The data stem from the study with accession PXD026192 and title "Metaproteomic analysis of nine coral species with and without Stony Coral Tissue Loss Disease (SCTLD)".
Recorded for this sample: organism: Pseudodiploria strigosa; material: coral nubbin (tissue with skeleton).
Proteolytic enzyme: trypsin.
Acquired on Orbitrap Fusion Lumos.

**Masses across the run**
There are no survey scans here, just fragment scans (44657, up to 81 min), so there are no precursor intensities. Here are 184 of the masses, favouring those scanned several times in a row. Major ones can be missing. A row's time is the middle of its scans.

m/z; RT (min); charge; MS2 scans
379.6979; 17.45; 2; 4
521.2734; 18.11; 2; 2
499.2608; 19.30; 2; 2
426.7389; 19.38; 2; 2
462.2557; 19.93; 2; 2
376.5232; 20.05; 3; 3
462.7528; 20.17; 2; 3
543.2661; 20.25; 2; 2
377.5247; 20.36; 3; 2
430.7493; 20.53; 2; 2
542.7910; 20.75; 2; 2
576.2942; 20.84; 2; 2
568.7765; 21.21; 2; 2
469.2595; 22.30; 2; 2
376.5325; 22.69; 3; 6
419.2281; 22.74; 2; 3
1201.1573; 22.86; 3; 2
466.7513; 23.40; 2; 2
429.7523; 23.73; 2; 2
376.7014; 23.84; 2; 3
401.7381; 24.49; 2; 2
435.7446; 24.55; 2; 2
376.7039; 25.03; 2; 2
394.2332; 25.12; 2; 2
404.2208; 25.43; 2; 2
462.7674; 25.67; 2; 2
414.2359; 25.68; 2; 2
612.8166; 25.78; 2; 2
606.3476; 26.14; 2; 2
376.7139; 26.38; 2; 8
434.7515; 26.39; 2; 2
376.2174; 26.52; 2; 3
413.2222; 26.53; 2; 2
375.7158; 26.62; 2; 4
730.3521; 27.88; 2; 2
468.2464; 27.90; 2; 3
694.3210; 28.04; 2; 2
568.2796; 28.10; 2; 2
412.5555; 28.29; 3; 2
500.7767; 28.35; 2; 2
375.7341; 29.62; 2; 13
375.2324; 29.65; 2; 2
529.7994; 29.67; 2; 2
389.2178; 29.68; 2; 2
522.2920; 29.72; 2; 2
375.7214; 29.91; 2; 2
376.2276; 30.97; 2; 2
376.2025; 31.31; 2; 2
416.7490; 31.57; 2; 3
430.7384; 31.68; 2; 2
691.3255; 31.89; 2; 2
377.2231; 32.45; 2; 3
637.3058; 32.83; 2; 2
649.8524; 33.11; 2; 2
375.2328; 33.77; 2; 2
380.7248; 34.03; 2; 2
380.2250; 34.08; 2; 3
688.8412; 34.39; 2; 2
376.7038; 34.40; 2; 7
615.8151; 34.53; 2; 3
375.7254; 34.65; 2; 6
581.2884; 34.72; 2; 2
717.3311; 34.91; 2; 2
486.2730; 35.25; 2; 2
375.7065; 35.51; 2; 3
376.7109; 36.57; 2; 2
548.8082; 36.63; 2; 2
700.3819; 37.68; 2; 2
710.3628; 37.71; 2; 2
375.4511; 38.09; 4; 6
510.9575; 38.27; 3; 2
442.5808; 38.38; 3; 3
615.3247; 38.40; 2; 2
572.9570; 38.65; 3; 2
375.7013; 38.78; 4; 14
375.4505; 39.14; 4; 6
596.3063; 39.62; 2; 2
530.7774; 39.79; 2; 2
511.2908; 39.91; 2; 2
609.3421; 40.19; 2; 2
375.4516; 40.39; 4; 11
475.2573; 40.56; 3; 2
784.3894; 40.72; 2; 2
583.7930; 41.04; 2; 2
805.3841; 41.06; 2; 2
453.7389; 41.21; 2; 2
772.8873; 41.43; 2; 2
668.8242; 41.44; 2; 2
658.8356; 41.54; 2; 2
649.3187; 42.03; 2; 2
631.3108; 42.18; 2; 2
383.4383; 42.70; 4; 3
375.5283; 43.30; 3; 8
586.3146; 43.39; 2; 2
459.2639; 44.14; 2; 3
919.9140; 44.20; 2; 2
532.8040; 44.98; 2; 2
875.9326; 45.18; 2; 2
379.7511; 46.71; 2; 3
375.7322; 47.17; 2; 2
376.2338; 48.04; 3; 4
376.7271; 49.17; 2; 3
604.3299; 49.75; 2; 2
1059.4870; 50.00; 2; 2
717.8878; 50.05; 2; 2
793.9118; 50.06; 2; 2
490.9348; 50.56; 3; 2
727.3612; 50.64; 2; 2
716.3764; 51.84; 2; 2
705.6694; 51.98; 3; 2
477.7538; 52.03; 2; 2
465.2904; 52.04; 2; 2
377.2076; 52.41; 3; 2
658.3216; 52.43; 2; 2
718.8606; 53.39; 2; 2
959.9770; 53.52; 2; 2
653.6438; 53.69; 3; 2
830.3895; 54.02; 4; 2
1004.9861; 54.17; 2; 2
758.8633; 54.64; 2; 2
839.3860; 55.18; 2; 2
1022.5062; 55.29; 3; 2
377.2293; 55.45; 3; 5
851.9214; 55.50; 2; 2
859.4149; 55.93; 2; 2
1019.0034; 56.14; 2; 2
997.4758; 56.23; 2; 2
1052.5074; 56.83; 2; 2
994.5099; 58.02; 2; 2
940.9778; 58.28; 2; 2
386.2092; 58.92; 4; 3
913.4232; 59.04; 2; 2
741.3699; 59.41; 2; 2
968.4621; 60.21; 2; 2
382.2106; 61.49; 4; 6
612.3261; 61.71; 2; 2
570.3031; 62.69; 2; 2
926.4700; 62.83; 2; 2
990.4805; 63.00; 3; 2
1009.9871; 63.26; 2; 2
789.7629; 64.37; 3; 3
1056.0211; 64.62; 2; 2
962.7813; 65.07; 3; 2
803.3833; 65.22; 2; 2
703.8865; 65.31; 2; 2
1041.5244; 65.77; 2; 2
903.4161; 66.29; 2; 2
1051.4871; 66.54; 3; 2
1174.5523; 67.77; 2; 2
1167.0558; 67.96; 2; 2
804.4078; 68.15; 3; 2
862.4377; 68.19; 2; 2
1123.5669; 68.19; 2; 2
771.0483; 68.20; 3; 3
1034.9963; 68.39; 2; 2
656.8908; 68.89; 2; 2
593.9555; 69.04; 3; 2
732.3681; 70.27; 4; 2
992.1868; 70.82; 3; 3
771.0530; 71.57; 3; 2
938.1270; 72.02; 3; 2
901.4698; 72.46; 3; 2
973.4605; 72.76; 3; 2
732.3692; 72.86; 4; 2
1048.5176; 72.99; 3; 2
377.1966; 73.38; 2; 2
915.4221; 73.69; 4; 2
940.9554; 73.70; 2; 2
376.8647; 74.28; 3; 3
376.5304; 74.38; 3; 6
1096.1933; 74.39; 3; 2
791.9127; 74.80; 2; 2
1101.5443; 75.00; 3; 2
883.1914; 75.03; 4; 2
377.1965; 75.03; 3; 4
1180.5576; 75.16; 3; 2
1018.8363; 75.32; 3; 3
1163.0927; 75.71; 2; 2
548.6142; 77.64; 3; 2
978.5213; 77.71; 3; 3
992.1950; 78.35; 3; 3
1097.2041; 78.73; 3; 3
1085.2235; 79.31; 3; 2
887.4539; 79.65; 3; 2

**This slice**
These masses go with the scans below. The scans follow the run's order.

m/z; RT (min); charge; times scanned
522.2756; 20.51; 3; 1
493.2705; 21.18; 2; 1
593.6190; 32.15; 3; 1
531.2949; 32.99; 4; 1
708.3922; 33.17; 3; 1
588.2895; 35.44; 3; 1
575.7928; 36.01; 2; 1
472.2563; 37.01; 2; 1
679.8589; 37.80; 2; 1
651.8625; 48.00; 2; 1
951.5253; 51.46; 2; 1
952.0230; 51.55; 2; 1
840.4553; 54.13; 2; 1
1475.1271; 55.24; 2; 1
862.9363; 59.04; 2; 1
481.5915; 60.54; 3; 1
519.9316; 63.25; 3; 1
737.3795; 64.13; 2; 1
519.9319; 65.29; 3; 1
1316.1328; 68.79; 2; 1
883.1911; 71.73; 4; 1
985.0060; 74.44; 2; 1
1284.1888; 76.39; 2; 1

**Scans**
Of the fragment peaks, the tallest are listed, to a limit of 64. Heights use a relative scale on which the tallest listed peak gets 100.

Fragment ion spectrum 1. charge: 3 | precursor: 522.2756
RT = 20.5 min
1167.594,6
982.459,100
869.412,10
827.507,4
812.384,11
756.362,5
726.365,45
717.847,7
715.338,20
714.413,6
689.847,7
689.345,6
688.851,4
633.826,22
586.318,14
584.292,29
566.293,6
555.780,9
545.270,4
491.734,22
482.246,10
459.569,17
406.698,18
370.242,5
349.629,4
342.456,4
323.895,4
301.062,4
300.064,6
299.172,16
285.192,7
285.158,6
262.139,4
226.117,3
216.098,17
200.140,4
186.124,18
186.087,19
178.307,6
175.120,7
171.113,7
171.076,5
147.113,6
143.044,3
Call: IGQVGKP[Oxidation]GPP[Oxidation]GPSGER
Reliability: likely, 75%
Alternative assignments: something unlisted (long shot, 25%)
Labelled peaks:
| m/z | ion |
|---|---|
| 171.076 | P[Oxidation]G internal |
| 171.113 | b2 |
| 175.120 | y1 |
| 186.087 | GQ internal |
| 186.124 | GK internal |
| 216.098 | y4-17^2 |
| 285.158 | GQV internal |
| 285.192 | VGK internal |
| 299.172 | b3 |
| 406.698 | y8^2 |
| 491.734 | y10^2 |
| 545.270 | y5 |
| 555.780 | y11^2 |
| 584.292 | y12^2 |
| 633.826 | y13^2 |
| 688.851 | y14-18^2 |
| 689.345 | y14-17^2 |
| 689.847 | y14-17^2 13C |
| 715.338 | y7 |
| 717.847 | y15-17^2 |
| 726.365 | y15^2 |
| 812.384 | y8 |
| 869.412 | y9 |
| 982.459 | y10 |

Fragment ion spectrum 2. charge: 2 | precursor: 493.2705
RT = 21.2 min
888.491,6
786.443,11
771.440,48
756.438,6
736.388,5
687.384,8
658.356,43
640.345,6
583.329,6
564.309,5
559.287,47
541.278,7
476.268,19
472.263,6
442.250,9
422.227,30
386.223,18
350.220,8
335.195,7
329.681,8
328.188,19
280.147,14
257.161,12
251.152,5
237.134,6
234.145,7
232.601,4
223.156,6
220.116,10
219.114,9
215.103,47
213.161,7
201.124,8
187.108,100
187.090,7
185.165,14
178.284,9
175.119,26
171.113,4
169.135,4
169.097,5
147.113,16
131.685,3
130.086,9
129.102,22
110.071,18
Call: DVLVHSTSK
Reliability: near certain, 99%
Labelled peaks:
| m/z | ion |
|---|---|
| 110.071 | imm. H |
| 129.102 | y1-18 |
| 130.086 | y1-17 |
| 147.113 | y1 |
| 185.165 | VL-28 internal |
| 187.108 | a2 |
| 213.161 | VL internal |
| 215.103 | b2 |
| 234.145 | y2 |
| 237.134 | VH internal |
| 280.147 | y5^2 |
| 328.188 | b3 |
| 329.681 | y6^2 |
| 335.195 | y3 |
| 350.220 | LVH internal |
| 386.223 | y7^2 |
| 422.227 | y4 |
| 541.278 | y5-18 |
| 559.287 | y5 |
| 640.345 | y6-18 |
| 658.356 | y6 |
| 771.440 | y7 |

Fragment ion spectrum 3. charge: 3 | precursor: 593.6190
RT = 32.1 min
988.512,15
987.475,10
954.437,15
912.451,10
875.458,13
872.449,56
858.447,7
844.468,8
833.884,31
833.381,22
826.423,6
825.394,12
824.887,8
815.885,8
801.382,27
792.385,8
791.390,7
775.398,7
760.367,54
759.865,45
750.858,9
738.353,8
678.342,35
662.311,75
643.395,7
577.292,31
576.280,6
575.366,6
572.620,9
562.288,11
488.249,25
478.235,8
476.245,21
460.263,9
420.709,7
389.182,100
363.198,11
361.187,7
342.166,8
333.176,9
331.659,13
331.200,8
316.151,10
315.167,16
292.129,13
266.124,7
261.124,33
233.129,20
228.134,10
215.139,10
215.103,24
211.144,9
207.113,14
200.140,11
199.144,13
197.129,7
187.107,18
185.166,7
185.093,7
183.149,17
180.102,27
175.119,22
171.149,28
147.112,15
Call: IM[Oxidation]TERGYSFTTTAER
Reliability: near certain, 99%
Labelled peaks:
| m/z | ion |
|---|---|
| 175.119 | y1 |
| 197.129 | b2-64 |
| 233.129 | a2 |
| 261.124 | b2 |
| 476.245 | y4 |
| 577.292 | y5 |
| 678.342 | y6 |
| 738.353 | b13^2 |
| 750.858 | y13-18^2 |
| 759.865 | y13^2 |
| 760.367 | y13^2 13C |
| 801.382 | y14-64^2 |
| 825.394 | y7 |
| 833.381 | y14^2 |
| 833.884 | y14^2 13C |
| 912.451 | y8 |
| 954.437 | b8 |

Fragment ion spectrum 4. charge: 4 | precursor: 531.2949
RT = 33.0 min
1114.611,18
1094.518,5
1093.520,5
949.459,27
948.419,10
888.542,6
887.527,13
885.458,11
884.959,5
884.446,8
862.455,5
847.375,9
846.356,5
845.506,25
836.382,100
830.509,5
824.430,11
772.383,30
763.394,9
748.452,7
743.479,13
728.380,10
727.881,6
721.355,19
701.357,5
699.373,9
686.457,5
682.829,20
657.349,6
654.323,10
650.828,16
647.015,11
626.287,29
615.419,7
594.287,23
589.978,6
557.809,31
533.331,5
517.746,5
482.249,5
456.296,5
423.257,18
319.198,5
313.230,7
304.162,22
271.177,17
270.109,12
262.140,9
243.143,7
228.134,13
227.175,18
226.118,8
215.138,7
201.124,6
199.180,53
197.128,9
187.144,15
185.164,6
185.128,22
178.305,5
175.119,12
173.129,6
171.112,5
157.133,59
Call: AIAVNKAGPGEPGDPSKTITAK
Reliability: near certain, 99%
Labelled peaks:
| m/z | ion |
|---|---|
| 157.133 | a2 |
| 185.128 | b2 |
| 201.124 | y2-17 |
| 226.118 | AGP internal |
| 270.109 | PGD internal |
| 319.198 | y3 |
| 423.257 | y8^2 |
| 533.331 | y5 |
| 557.809 | y11^2 |
| 589.978 | y18^3 |
| 699.373 | y14^2 |
| 727.881 | y15^2 |
| 728.380 | y15^2 13C |
| 748.452 | y7 |
| 763.394 | y16^2 |
| 845.506 | y8 |
| 1114.611 | y11 |

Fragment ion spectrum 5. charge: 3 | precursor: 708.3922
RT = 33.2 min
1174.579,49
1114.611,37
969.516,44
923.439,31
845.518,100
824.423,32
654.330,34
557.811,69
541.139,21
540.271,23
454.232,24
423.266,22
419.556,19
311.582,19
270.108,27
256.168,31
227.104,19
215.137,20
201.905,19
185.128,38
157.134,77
Call: AIAVNKAGPGEPGDPSKTITAK with an M+1 precursor
Reliability: toss-up, 60%
Alternative assignments: something unlisted (toss-up, 40%)
Labelled peaks:
| m/z | ion |
|---|---|
| 157.134 | a2 |
| 185.128 | b2 |
| 227.104 | EP internal |
| 256.168 | b3 |
| 270.108 | PGD internal |
| 423.266 | y8^2 |
| 557.811 | y11^2 |
| 845.518 | y8 |
| 969.516 | y20^2 |
| 1114.611 | y11 |

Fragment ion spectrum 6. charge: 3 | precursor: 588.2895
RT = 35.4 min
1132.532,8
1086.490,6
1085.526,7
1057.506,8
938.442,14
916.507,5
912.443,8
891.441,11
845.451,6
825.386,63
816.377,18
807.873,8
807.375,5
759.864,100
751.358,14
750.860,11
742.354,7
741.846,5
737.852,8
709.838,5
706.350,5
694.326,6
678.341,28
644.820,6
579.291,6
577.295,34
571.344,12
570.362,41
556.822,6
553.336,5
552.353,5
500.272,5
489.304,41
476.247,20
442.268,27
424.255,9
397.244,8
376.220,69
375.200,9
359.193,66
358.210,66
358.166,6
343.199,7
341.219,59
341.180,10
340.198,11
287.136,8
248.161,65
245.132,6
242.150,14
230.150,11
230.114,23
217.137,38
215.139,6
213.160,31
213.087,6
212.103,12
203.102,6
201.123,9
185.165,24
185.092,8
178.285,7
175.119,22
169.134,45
Against scan 3, the neutral mass is about 15.99 Da lighter. Recurring here: scan 3's y1, y4, y5, y6, y8 and y13^2. Shifted by that mass, divided by the ion's charge: scan 3's b2 to 245.132, b8 to 938.442, y14^2 to 825.386.
Call: IMTERGYSFTTTAER
Reliability: near certain, 99%
Labelled peaks:
| m/z | ion |
|---|---|
| 175.119 | y1 |
| 217.137 | a2 |
| 230.114 | y4-17^2 |
| 245.132 | b2 |
| 287.136 | y2-17 |
| 375.200 | y3 |
| 476.247 | y4 |
| 577.295 | y5 |
| 644.820 | y11^2 |
| 678.341 | y6 |
| 750.860 | y13-18^2 |
| 751.358 | y13-17^2 |
| 759.864 | y13^2 |
| 816.377 | y14-18^2 |
| 825.386 | y14^2 |
| 912.443 | y8 |
| 938.442 | b8 |
| 1057.506 | y9-18 |
| 1132.532 | y10 |

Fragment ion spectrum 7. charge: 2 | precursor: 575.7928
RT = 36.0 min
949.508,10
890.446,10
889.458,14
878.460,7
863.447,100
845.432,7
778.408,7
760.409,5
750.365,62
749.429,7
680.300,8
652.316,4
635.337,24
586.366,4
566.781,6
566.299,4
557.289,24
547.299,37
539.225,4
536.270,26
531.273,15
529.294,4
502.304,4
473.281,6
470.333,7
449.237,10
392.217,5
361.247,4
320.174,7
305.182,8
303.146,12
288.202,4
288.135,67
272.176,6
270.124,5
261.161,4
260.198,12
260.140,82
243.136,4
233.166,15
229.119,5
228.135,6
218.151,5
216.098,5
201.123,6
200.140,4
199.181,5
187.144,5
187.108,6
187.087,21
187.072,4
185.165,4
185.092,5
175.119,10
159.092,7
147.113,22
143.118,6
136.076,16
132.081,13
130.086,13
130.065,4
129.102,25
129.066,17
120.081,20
Call: TWIDVSGSSAK
Reliability: near certain, 99%
Labelled peaks:
| m/z | ion |
|---|---|
| 129.102 | y1-18 |
| 130.086 | y1-17 |
| 147.113 | y1 |
| 159.092 | imm. W |
| 187.108 | VS internal |
| 200.140 | y2-18 |
| 201.123 | y2-17 |
| 218.151 | y2 |
| 229.119 | ID internal |
| 260.140 | a2 |
| 270.124 | b2-18 |
| 288.135 | b2 |
| 305.182 | y3 |
| 392.217 | y4 |
| 449.237 | y5 |
| 536.270 | y6 |
| 566.781 | parent-18^2 |
| 635.337 | y7 |
| 750.365 | y8 |
| 845.432 | y9-18 |
| 863.447 | y9 |

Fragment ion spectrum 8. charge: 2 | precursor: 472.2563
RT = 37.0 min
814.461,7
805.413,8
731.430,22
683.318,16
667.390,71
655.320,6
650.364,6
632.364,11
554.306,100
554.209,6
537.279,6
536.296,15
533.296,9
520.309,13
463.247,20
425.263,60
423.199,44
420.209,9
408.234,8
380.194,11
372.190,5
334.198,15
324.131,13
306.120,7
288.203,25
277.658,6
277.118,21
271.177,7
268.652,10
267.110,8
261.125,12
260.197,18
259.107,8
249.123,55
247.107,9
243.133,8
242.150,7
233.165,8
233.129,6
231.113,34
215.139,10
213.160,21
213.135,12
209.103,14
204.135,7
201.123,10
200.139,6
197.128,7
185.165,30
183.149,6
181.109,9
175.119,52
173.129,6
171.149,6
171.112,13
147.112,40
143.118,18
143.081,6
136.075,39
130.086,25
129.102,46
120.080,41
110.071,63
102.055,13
Call: EFIEHIR
Reliability: near certain, 99%
Labelled peaks:
| m/z | ion |
|---|---|
| 102.055 | a1 |
| 110.071 | imm. H |
| 120.080 | imm. F |
| 175.119 | y1 |
| 215.139 | IE-28 internal |
| 243.133 | IE internal |
| 249.123 | a2 |
| 259.107 | b2-18 |
| 267.110 | EH internal |
| 268.652 | y4-18^2 |
| 271.177 | y2-17 |
| 277.118 | b2 |
| 277.658 | y4^2 |
| 288.203 | y2 |
| 334.198 | y5^2 |
| 372.190 | b3-18 |
| 380.194 | IEH internal |
| 408.234 | y3-17 |
| 425.263 | y3 |
| 463.247 | parent-18^2 |
| 536.296 | y4-18 |
| 537.279 | y4-17 |
| 554.306 | y4 |
| 650.364 | y5-17 |
| 667.390 | y5 |
| 814.461 | y6 |

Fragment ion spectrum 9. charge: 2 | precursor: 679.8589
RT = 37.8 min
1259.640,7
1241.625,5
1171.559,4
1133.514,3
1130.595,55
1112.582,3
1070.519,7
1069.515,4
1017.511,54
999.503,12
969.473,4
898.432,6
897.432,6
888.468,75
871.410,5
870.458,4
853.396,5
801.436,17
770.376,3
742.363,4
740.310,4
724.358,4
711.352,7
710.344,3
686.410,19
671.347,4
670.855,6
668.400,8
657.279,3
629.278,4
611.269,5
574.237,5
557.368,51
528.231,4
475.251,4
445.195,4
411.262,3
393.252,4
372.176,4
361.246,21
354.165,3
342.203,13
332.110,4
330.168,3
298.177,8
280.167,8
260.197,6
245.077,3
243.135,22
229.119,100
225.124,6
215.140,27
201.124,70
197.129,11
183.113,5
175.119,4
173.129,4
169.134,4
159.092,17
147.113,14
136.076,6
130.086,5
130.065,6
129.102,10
Call: no confident match

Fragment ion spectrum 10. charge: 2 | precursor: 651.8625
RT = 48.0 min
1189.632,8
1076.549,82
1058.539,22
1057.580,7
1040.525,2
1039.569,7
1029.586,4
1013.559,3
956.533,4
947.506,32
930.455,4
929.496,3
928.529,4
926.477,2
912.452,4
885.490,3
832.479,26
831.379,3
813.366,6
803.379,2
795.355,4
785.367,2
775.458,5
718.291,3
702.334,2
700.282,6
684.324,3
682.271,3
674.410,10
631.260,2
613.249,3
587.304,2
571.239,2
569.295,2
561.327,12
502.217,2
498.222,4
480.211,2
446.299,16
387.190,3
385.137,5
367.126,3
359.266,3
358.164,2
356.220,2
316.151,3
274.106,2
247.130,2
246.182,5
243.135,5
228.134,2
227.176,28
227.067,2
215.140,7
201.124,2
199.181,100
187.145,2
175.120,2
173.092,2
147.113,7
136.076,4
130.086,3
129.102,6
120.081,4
Call: LIEDGTLDSLVK
Reliability: near certain, 99%
Labelled peaks:
| m/z | ion |
|---|---|
| 129.102 | y1-18 |
| 130.086 | y1-17 |
| 147.113 | y1 |
| 187.145 | TL-28 internal |
| 199.181 | a2 |
| 201.124 | SL internal |
| 215.140 | TL internal |
| 227.176 | b2 |
| 243.135 | IE internal |
| 246.182 | y2 |
| 274.106 | DGT internal |
| 316.151 | LDS internal |
| 356.220 | b3 |
| 358.164 | IED internal |
| 359.266 | y3 |
| 387.190 | DGTL internal |
| 446.299 | y4 |
| 561.327 | y5 |
| 674.410 | y6 |
| 775.458 | y7 |
| 832.479 | y8 |
| 929.496 | y9-18 |
| 947.506 | y9 |
| 1058.539 | y10-18 |
| 1076.549 | y10 |
| 1189.632 | y11 |

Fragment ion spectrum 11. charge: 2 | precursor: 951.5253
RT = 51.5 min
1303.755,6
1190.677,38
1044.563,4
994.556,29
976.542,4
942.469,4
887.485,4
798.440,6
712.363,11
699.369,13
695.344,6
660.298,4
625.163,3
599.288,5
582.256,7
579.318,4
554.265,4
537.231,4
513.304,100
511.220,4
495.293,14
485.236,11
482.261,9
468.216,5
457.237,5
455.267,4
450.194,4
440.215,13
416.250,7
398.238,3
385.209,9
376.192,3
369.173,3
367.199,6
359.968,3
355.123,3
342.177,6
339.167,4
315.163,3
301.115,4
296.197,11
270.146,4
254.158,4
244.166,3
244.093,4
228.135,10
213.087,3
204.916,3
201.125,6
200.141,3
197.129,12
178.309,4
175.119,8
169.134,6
Call: AGENLNLPVPVVGEPPATK
Reliability: near certain, 99%
Labelled peaks:
| m/z | ion |
|---|---|
| 169.134 | PV-28 internal |
| 197.129 | PV internal |
| 200.141 | NL-28 internal |
| 228.135 | NL internal |
| 244.093 | EN internal |
| 270.146 | PAT internal |
| 296.197 | VPV internal |
| 301.115 | GEN internal |
| 342.177 | NLN internal |
| 355.123 | b4-17 |
| 367.199 | PPAT internal |
| 385.209 | VVGE internal |
| 398.238 | y4-18 |
| 416.250 | y4 |
| 482.261 | PVVGE internal |
| 485.236 | b5 |
| 495.293 | y5-18 |
| 513.304 | y5 |
| 579.318 | PVVGEP internal |
| 582.256 | b6-17 |
| 695.344 | b7-17 |
| 699.369 | y7 |
| 712.363 | b7 |
| 798.440 | y8 |
| 887.485 | y17^2 |
| 976.542 | y10-18 |
| 994.556 | y10 |
| 1190.677 | y12 |
| 1303.755 | y13 |

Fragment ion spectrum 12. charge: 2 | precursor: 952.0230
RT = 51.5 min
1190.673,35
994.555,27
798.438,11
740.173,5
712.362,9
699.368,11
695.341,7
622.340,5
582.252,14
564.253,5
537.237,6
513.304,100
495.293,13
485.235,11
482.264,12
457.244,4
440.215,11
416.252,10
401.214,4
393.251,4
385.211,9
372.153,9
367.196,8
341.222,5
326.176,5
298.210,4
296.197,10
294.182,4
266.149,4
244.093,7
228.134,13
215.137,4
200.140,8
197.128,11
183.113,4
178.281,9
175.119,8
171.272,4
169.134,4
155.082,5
Call: AGENLNLPVPVVGEPPATK with an M+1 precursor
Reliability: very likely, 90%
Labelled peaks:
| m/z | ion |
|---|---|
| 169.134 | PV-28 internal |
| 197.128 | PV internal |
| 200.140 | NL-28 internal |
| 228.134 | NL internal |
| 244.093 | EN internal |
| 266.149 | PPA internal |
| 294.182 | PVP internal |
| 296.197 | VPV internal |
| 341.222 | LNL internal |
| 367.196 | PPAT internal |
| 372.153 | b4 |
| 385.211 | VVGE internal |
| 393.251 | PVPV internal |
| 416.252 | y4 |
| 457.244 | a5 |
| 482.264 | PVVGE internal |
| 485.235 | b5 |
| 495.293 | y5-18 |
| 513.304 | y5 |
| 582.252 | b6-17 |
| 695.341 | b7-17 |
| 699.368 | y7 |
| 712.362 | b7 |
| 798.438 | y8 |
| 994.555 | y10 |
| 1190.673 | y12 |

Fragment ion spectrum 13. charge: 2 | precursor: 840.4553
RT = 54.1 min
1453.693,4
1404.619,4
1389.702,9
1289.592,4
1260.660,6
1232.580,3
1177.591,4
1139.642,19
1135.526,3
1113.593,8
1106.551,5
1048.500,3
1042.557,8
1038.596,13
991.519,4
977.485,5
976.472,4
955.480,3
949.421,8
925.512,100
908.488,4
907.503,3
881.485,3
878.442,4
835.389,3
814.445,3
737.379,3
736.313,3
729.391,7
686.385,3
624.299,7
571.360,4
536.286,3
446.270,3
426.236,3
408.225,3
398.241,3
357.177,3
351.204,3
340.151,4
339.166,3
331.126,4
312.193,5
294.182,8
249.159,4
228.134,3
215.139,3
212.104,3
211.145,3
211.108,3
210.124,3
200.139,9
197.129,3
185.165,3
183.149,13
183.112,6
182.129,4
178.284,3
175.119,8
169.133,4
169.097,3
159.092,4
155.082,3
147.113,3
Call: DTGGPITIPVGPETLGR
Reliability: very likely, 90%
Labelled peaks:
| m/z | ion |
|---|---|
| 155.082 | GP internal |
| 169.133 | PV-28 internal |
| 175.119 | y1 |
| 183.149 | PI-28 internal |
| 197.129 | PV internal |
| 211.145 | PI internal |
| 212.104 | GGP internal |
| 215.139 | IT internal |
| 294.182 | PIT-18 internal |
| 312.193 | PIT internal |
| 331.126 | b4 |
| 351.204 | PVGP internal |
| 446.270 | y4 |
| 624.299 | b7-18 |
| 729.391 | y7 |
| 737.379 | b8-18 |
| 907.503 | y9-18 |
| 908.488 | y9-17 |
| 925.512 | y9 |
| 1038.596 | y10 |
| 1139.642 | y11 |

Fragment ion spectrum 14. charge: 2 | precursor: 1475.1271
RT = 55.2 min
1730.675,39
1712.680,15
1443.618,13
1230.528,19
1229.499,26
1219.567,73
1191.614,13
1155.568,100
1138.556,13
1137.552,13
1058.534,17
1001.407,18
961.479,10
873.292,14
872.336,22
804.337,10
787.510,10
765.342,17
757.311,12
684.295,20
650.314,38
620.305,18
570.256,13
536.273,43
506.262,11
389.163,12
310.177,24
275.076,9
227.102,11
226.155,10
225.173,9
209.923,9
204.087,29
Call: unassigned

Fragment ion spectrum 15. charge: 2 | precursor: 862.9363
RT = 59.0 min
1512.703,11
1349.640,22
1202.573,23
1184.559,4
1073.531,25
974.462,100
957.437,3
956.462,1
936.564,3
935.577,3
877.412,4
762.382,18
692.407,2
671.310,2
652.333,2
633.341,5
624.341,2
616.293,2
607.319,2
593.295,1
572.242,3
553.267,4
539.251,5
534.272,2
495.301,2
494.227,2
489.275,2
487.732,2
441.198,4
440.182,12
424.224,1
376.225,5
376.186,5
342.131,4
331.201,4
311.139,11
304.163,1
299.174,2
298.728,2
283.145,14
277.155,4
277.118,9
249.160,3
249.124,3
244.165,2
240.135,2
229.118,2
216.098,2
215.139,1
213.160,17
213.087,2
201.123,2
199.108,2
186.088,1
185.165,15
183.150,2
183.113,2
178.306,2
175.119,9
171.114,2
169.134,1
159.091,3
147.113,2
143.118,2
Call: VLYFEVPDEVMVER
Reliability: near certain, 99%
Labelled peaks:
| m/z | ion |
|---|---|
| 175.119 | y1 |
| 185.165 | a2 |
| 201.123 | EV-28 internal |
| 213.087 | PD internal |
| 213.160 | b2 |
| 229.118 | EV internal |
| 249.124 | FE-28 internal |
| 249.160 | LY-28 internal |
| 277.118 | FE internal |
| 277.155 | LY internal |
| 283.145 | YF-28 internal |
| 304.163 | y2 |
| 311.139 | YF internal |
| 342.131 | PDE internal |
| 376.186 | FEV internal |
| 376.225 | b3 |
| 424.224 | LYF internal |
| 440.182 | YFE internal |
| 441.198 | EVPD internal |
| 487.732 | y8^2 |
| 534.272 | y4 |
| 539.251 | YFEV internal |
| 553.267 | LYFE internal |
| 572.242 | PDEVM internal |
| 624.341 | a5 |
| 633.341 | y5 |
| 652.333 | b5 |
| 671.310 | PDEVMV internal |
| 762.382 | y6 |
| 877.412 | y7 |
| 956.462 | y8-18 |
| 957.437 | y8-17 |
| 974.462 | y8 |
| 1073.531 | y9 |
| 1184.559 | y10-18 |
| 1202.573 | y10 |
| 1349.640 | y11 |
| 1512.703 | y12 |

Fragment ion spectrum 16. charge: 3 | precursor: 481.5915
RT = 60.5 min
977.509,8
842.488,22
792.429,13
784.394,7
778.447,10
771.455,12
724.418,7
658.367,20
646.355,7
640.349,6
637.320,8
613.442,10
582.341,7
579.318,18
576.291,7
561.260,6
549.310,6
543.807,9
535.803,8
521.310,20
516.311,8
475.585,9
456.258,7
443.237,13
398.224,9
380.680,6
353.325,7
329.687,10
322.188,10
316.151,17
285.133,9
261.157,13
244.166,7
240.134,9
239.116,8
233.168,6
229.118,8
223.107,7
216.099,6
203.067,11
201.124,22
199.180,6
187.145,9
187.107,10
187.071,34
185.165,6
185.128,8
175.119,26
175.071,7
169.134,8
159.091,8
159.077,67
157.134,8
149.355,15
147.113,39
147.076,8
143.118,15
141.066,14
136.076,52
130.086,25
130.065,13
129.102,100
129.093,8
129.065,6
Call: DAVSDLALHFLNK
Reliability: very likely, 90%
Labelled peaks:
| m/z | ion |
|---|---|
| 129.102 | y1-18 |
| 130.086 | y1-17 |
| 147.113 | y1 |
| 159.077 | a2 |
| 187.071 | b2 |
| 261.157 | y2 |
| 316.151 | SDL internal |
| 322.188 | ALH internal |
| 329.687 | y5^2 |
| 475.585 | parent-18^3 |
| 521.310 | y4 |
| 535.803 | y9^2 |
| 579.318 | y10^2 |
| 658.367 | y5 |
| 771.455 | y6 |
| 842.488 | y7 |

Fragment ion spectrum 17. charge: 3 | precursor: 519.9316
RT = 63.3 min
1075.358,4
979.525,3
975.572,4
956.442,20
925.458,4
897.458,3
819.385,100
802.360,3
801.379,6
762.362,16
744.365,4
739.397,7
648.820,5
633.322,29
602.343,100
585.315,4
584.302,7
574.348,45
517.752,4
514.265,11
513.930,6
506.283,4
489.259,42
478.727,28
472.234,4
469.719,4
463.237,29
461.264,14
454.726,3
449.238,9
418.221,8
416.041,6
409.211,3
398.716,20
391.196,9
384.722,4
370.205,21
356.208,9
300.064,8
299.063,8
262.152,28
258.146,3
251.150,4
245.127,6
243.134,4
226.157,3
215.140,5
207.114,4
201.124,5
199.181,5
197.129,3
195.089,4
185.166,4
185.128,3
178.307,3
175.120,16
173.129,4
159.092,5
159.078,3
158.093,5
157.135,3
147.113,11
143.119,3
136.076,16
Call: RFNALHGELEESR
Reliability: near certain, 99%
Labelled peaks:
| m/z | ion |
|---|---|
| 157.135 | AL-28 internal |
| 158.093 | y1-17 |
| 175.120 | y1 |
| 185.128 | AL internal |
| 195.089 | HG internal |
| 215.140 | EL-28 internal |
| 243.134 | EL internal |
| 245.127 | y2-17 |
| 251.150 | LH internal |
| 262.152 | y2 |
| 370.205 | b6^2 |
| 391.196 | y3 |
| 398.716 | b7^2 |
| 418.221 | b3 |
| 454.726 | b8-17^2 |
| 461.264 | a4 |
| 463.237 | b8^2 |
| 469.719 | y8-18^2 |
| 472.234 | b4-17 |
| 478.727 | y8^2 |
| 489.259 | b4 |
| 513.930 | parent-18^3 |
| 514.265 | parent-18^3 13C |
| 574.348 | a5 |
| 584.302 | b10^2 |
| 585.315 | b5-17 |
| 602.343 | b5 |
| 633.322 | y5 |
| 648.820 | b11^2 |
| 739.397 | b6 |
| 762.362 | y6 |
| 801.379 | y7-18 |
| 802.360 | y7-17 |
| 819.385 | y7 |
| 925.458 | b8 |
| 956.442 | y8 |

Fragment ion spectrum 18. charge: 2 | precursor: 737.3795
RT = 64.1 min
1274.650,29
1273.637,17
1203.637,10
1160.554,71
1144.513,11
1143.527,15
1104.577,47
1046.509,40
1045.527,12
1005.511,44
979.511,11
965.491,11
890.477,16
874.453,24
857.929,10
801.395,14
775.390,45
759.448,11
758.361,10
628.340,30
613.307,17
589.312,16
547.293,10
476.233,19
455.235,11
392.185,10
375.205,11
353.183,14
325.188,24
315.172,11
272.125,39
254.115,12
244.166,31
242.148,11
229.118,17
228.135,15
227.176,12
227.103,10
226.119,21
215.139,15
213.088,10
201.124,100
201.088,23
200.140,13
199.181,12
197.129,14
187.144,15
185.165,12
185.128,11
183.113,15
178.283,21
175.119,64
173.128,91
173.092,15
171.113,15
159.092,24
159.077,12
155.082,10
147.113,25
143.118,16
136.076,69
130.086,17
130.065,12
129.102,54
Call: SLLNGN[Deamidated]VWLWDR
Reliability: toss-up, 60%
Alternative assignments: SLLN[Deamidated]GNVWLWDR (toss-up, 40%)
The site of the modification is ambiguous.
Labelled peaks for the first candidate:
| m/z | ion |
|---|---|
| 159.092 | imm. W |
| 173.128 | a2 |
| 175.119 | y1 |
| 183.113 | b2-18 |
| 201.124 | b2 |
| 272.125 | GN[Deamidated]V internal |
| 589.312 | y4 |
| 758.361 | y5-17 |
| 775.390 | y5 |
| 874.453 | y6 |
| 1046.509 | y8 |
| 1143.527 | y9-17 |
| 1160.554 | y9 |
| 1273.637 | y10 |

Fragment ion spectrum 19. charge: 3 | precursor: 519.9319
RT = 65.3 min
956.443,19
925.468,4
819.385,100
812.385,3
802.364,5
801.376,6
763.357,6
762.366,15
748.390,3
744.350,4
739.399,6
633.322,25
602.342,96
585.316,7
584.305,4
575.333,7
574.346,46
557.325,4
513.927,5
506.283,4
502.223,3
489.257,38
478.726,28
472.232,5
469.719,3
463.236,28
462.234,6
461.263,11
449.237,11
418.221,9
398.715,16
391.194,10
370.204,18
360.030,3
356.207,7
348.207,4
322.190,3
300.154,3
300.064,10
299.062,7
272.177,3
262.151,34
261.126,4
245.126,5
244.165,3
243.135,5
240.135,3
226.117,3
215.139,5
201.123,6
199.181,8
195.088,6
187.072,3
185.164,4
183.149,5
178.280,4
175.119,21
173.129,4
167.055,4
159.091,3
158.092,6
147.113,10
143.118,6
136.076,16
Same precursor as scan 17, but 2 min later. Recurring here: scan 17's y1, y2, y3, y5, y6, y7, y8 and y8^2.
Call: RFNALHGELEESR
Reliability: near certain, 99%
Labelled peaks:
| m/z | ion |
|---|---|
| 158.092 | y1-17 |
| 175.119 | y1 |
| 187.072 | GE internal |
| 195.088 | HG internal |
| 215.139 | EL-28 internal |
| 243.135 | EL internal |
| 245.126 | y2-17 |
| 262.151 | y2 |
| 300.154 | GEL internal |
| 322.190 | ALH internal |
| 370.204 | b6^2 |
| 391.194 | y3 |
| 398.715 | b7^2 |
| 418.221 | b3 |
| 461.263 | a4 |
| 463.236 | b8^2 |
| 469.719 | y8-18^2 |
| 472.232 | b4-17 |
| 478.726 | y8^2 |
| 489.257 | b4 |
| 502.223 | y4-18 |
| 513.927 | parent-18^3 |
| 574.346 | a5 |
| 584.305 | b10^2 |
| 585.316 | b5-17 |
| 602.342 | b5 |
| 633.322 | y5 |
| 739.399 | b6 |
| 744.350 | y6-18 |
| 762.366 | y6 |
| 801.376 | y7-18 |
| 802.364 | y7-17 |
| 819.385 | y7 |
| 925.468 | b8 |
| 956.443 | y8 |

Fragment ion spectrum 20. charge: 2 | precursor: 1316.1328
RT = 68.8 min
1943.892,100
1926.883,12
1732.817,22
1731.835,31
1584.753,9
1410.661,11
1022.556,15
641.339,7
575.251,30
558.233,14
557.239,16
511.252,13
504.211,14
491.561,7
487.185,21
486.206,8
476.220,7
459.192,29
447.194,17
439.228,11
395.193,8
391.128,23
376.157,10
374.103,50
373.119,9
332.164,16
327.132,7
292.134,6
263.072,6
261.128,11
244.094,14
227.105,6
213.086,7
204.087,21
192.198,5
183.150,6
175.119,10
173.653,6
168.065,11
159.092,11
Call: QDM[Oxidation]IAIPDFSSGAMENWGLITYR
Reliability: very likely, 90%
Labelled peaks:
| m/z | ion |
|---|---|
| 159.092 | imm. W |
| 175.119 | y1 |
| 213.086 | PD internal |
| 244.094 | b2 |
| 261.128 | M[Oxidation]I internal |
| 327.132 | b3-64 |
| 332.164 | M[Oxidation]IA internal |
| 373.119 | b3-18 |
| 374.103 | b3-17 |
| 391.128 | b3 |
| 439.228 | y3 |
| 447.194 | DM[Oxidation]IA internal |
| 476.220 | a4 |
| 486.206 | b4-18 |
| 487.185 | b4-17 |
| 504.211 | b4 |
| 511.252 | b5-64 |
| 557.239 | b5-18 |
| 558.233 | b5-17 |
| 575.251 | b5 |
| 1022.556 | y8 |
| 1410.661 | y12 |
| 1584.753 | y14 |
| 1731.835 | y15 |
| 1926.883 | y17-17 |
| 1943.892 | y17 |

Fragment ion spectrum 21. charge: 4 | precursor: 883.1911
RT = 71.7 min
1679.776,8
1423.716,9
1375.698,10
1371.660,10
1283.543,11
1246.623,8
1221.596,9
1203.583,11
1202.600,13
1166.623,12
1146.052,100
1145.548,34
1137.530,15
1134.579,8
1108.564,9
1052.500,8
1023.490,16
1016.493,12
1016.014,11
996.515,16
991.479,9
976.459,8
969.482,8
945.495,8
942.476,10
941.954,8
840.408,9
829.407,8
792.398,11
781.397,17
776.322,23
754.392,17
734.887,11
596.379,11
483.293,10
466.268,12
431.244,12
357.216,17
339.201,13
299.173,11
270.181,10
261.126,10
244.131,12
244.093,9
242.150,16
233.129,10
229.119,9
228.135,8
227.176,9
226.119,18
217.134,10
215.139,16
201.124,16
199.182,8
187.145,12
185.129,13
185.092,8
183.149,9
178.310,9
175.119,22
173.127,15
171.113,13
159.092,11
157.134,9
Call: no confident match

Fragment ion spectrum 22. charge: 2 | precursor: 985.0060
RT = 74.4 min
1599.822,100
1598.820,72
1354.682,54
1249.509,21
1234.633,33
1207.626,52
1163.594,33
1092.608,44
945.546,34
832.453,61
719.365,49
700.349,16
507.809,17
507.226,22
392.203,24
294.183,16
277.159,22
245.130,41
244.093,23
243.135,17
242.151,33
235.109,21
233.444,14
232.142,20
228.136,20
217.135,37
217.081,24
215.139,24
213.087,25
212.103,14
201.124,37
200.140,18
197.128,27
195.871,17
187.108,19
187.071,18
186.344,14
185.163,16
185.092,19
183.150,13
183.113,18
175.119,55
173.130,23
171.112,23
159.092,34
Call: AGLEPFFDFIISIENTR
Reliability: near certain, 99%
Labelled peaks:
| m/z | ion |
|---|---|
| 175.119 | y1 |
| 242.151 | b3 |
| 507.226 | PFFD internal |
| 719.365 | y6 |
| 832.453 | y7 |
| 945.546 | y8 |
| 1092.608 | y9 |
| 1207.626 | y10 |
| 1354.682 | y11 |
| 1598.820 | y13 |
| 1599.822 | y13 13C |

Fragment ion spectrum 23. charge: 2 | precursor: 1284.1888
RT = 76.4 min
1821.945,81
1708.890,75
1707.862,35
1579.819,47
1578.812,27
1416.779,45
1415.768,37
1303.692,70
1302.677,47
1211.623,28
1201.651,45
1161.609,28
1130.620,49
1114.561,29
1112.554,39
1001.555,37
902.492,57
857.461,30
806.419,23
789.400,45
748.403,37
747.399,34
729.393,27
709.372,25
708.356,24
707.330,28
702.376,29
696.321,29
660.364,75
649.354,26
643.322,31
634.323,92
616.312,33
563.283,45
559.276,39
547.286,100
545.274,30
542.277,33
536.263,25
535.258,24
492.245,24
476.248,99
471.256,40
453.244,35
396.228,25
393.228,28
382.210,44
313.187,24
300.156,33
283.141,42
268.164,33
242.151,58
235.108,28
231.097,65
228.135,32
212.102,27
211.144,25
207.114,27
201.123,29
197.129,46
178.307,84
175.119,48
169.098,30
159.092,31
Call: AAVYSAAILEYLTAEVLELAGNASK
Reliability: near certain, 99%
Labelled peaks:
| m/z | ion |
|---|---|
| 242.151 | b3 |
| 300.156 | AEV internal |
| 476.248 | y5 |
| 492.245 | b5 |
| 545.274 | b6-18 |
| 547.286 | y6 |
| 563.283 | b6 |
| 616.312 | b7-18 |
| 634.323 | b7 |
| 660.364 | y7 |
| 729.393 | b8-18 |
| 747.399 | b8 |
| 789.400 | y8 |
| 902.492 | y9 |
| 1001.555 | y10 |
| 1130.620 | y11 |
| 1201.651 | y12 |
| 1302.677 | y13 |
| 1415.768 | y14 |
| 1416.779 | y14 13C |
| 1578.812 | y15 |
| 1579.819 | y15 13C |
| 1707.862 | y16 |

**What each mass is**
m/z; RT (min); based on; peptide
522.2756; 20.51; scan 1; IGQVGKP[Oxidation]GPP[Oxidation]GPSGER (uncertain)
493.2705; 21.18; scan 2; DVLVHSTSK
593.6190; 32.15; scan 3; IM[Oxidation]TERGYSFTTTAER
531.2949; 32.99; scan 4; AIAVNKAGPGEPGDPSKTITAK
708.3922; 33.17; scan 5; AIAVNKAGPGEPGDPSKTITAK with an M+1 precursor (uncertain)
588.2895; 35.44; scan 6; IMTERGYSFTTTAER
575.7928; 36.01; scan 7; TWIDVSGSSAK
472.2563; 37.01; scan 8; EFIEHIR
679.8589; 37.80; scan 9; no label
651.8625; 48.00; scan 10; LIEDGTLDSLVK
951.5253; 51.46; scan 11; AGENLNLPVPVVGEPPATK
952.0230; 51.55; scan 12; AGENLNLPVPVVGEPPATK with an M+1 precursor
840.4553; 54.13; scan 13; DTGGPITIPVGPETLGR
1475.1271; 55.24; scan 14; no label
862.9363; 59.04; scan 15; VLYFEVPDEVMVER
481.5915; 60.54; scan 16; DAVSDLALHFLNK
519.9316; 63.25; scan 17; RFNALHGELEESR
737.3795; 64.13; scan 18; SLLNGN[Deamidated]VWLWDR (site uncertain)
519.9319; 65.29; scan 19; RFNALHGELEESR
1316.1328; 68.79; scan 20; QDM[Oxidation]IAIPDFSSGAMENWGLITYR
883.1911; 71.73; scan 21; no label
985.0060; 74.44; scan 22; AGLEPFFDFIISIENTR
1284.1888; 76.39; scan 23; AAVYSAAILEYLTAEVLELAGNASK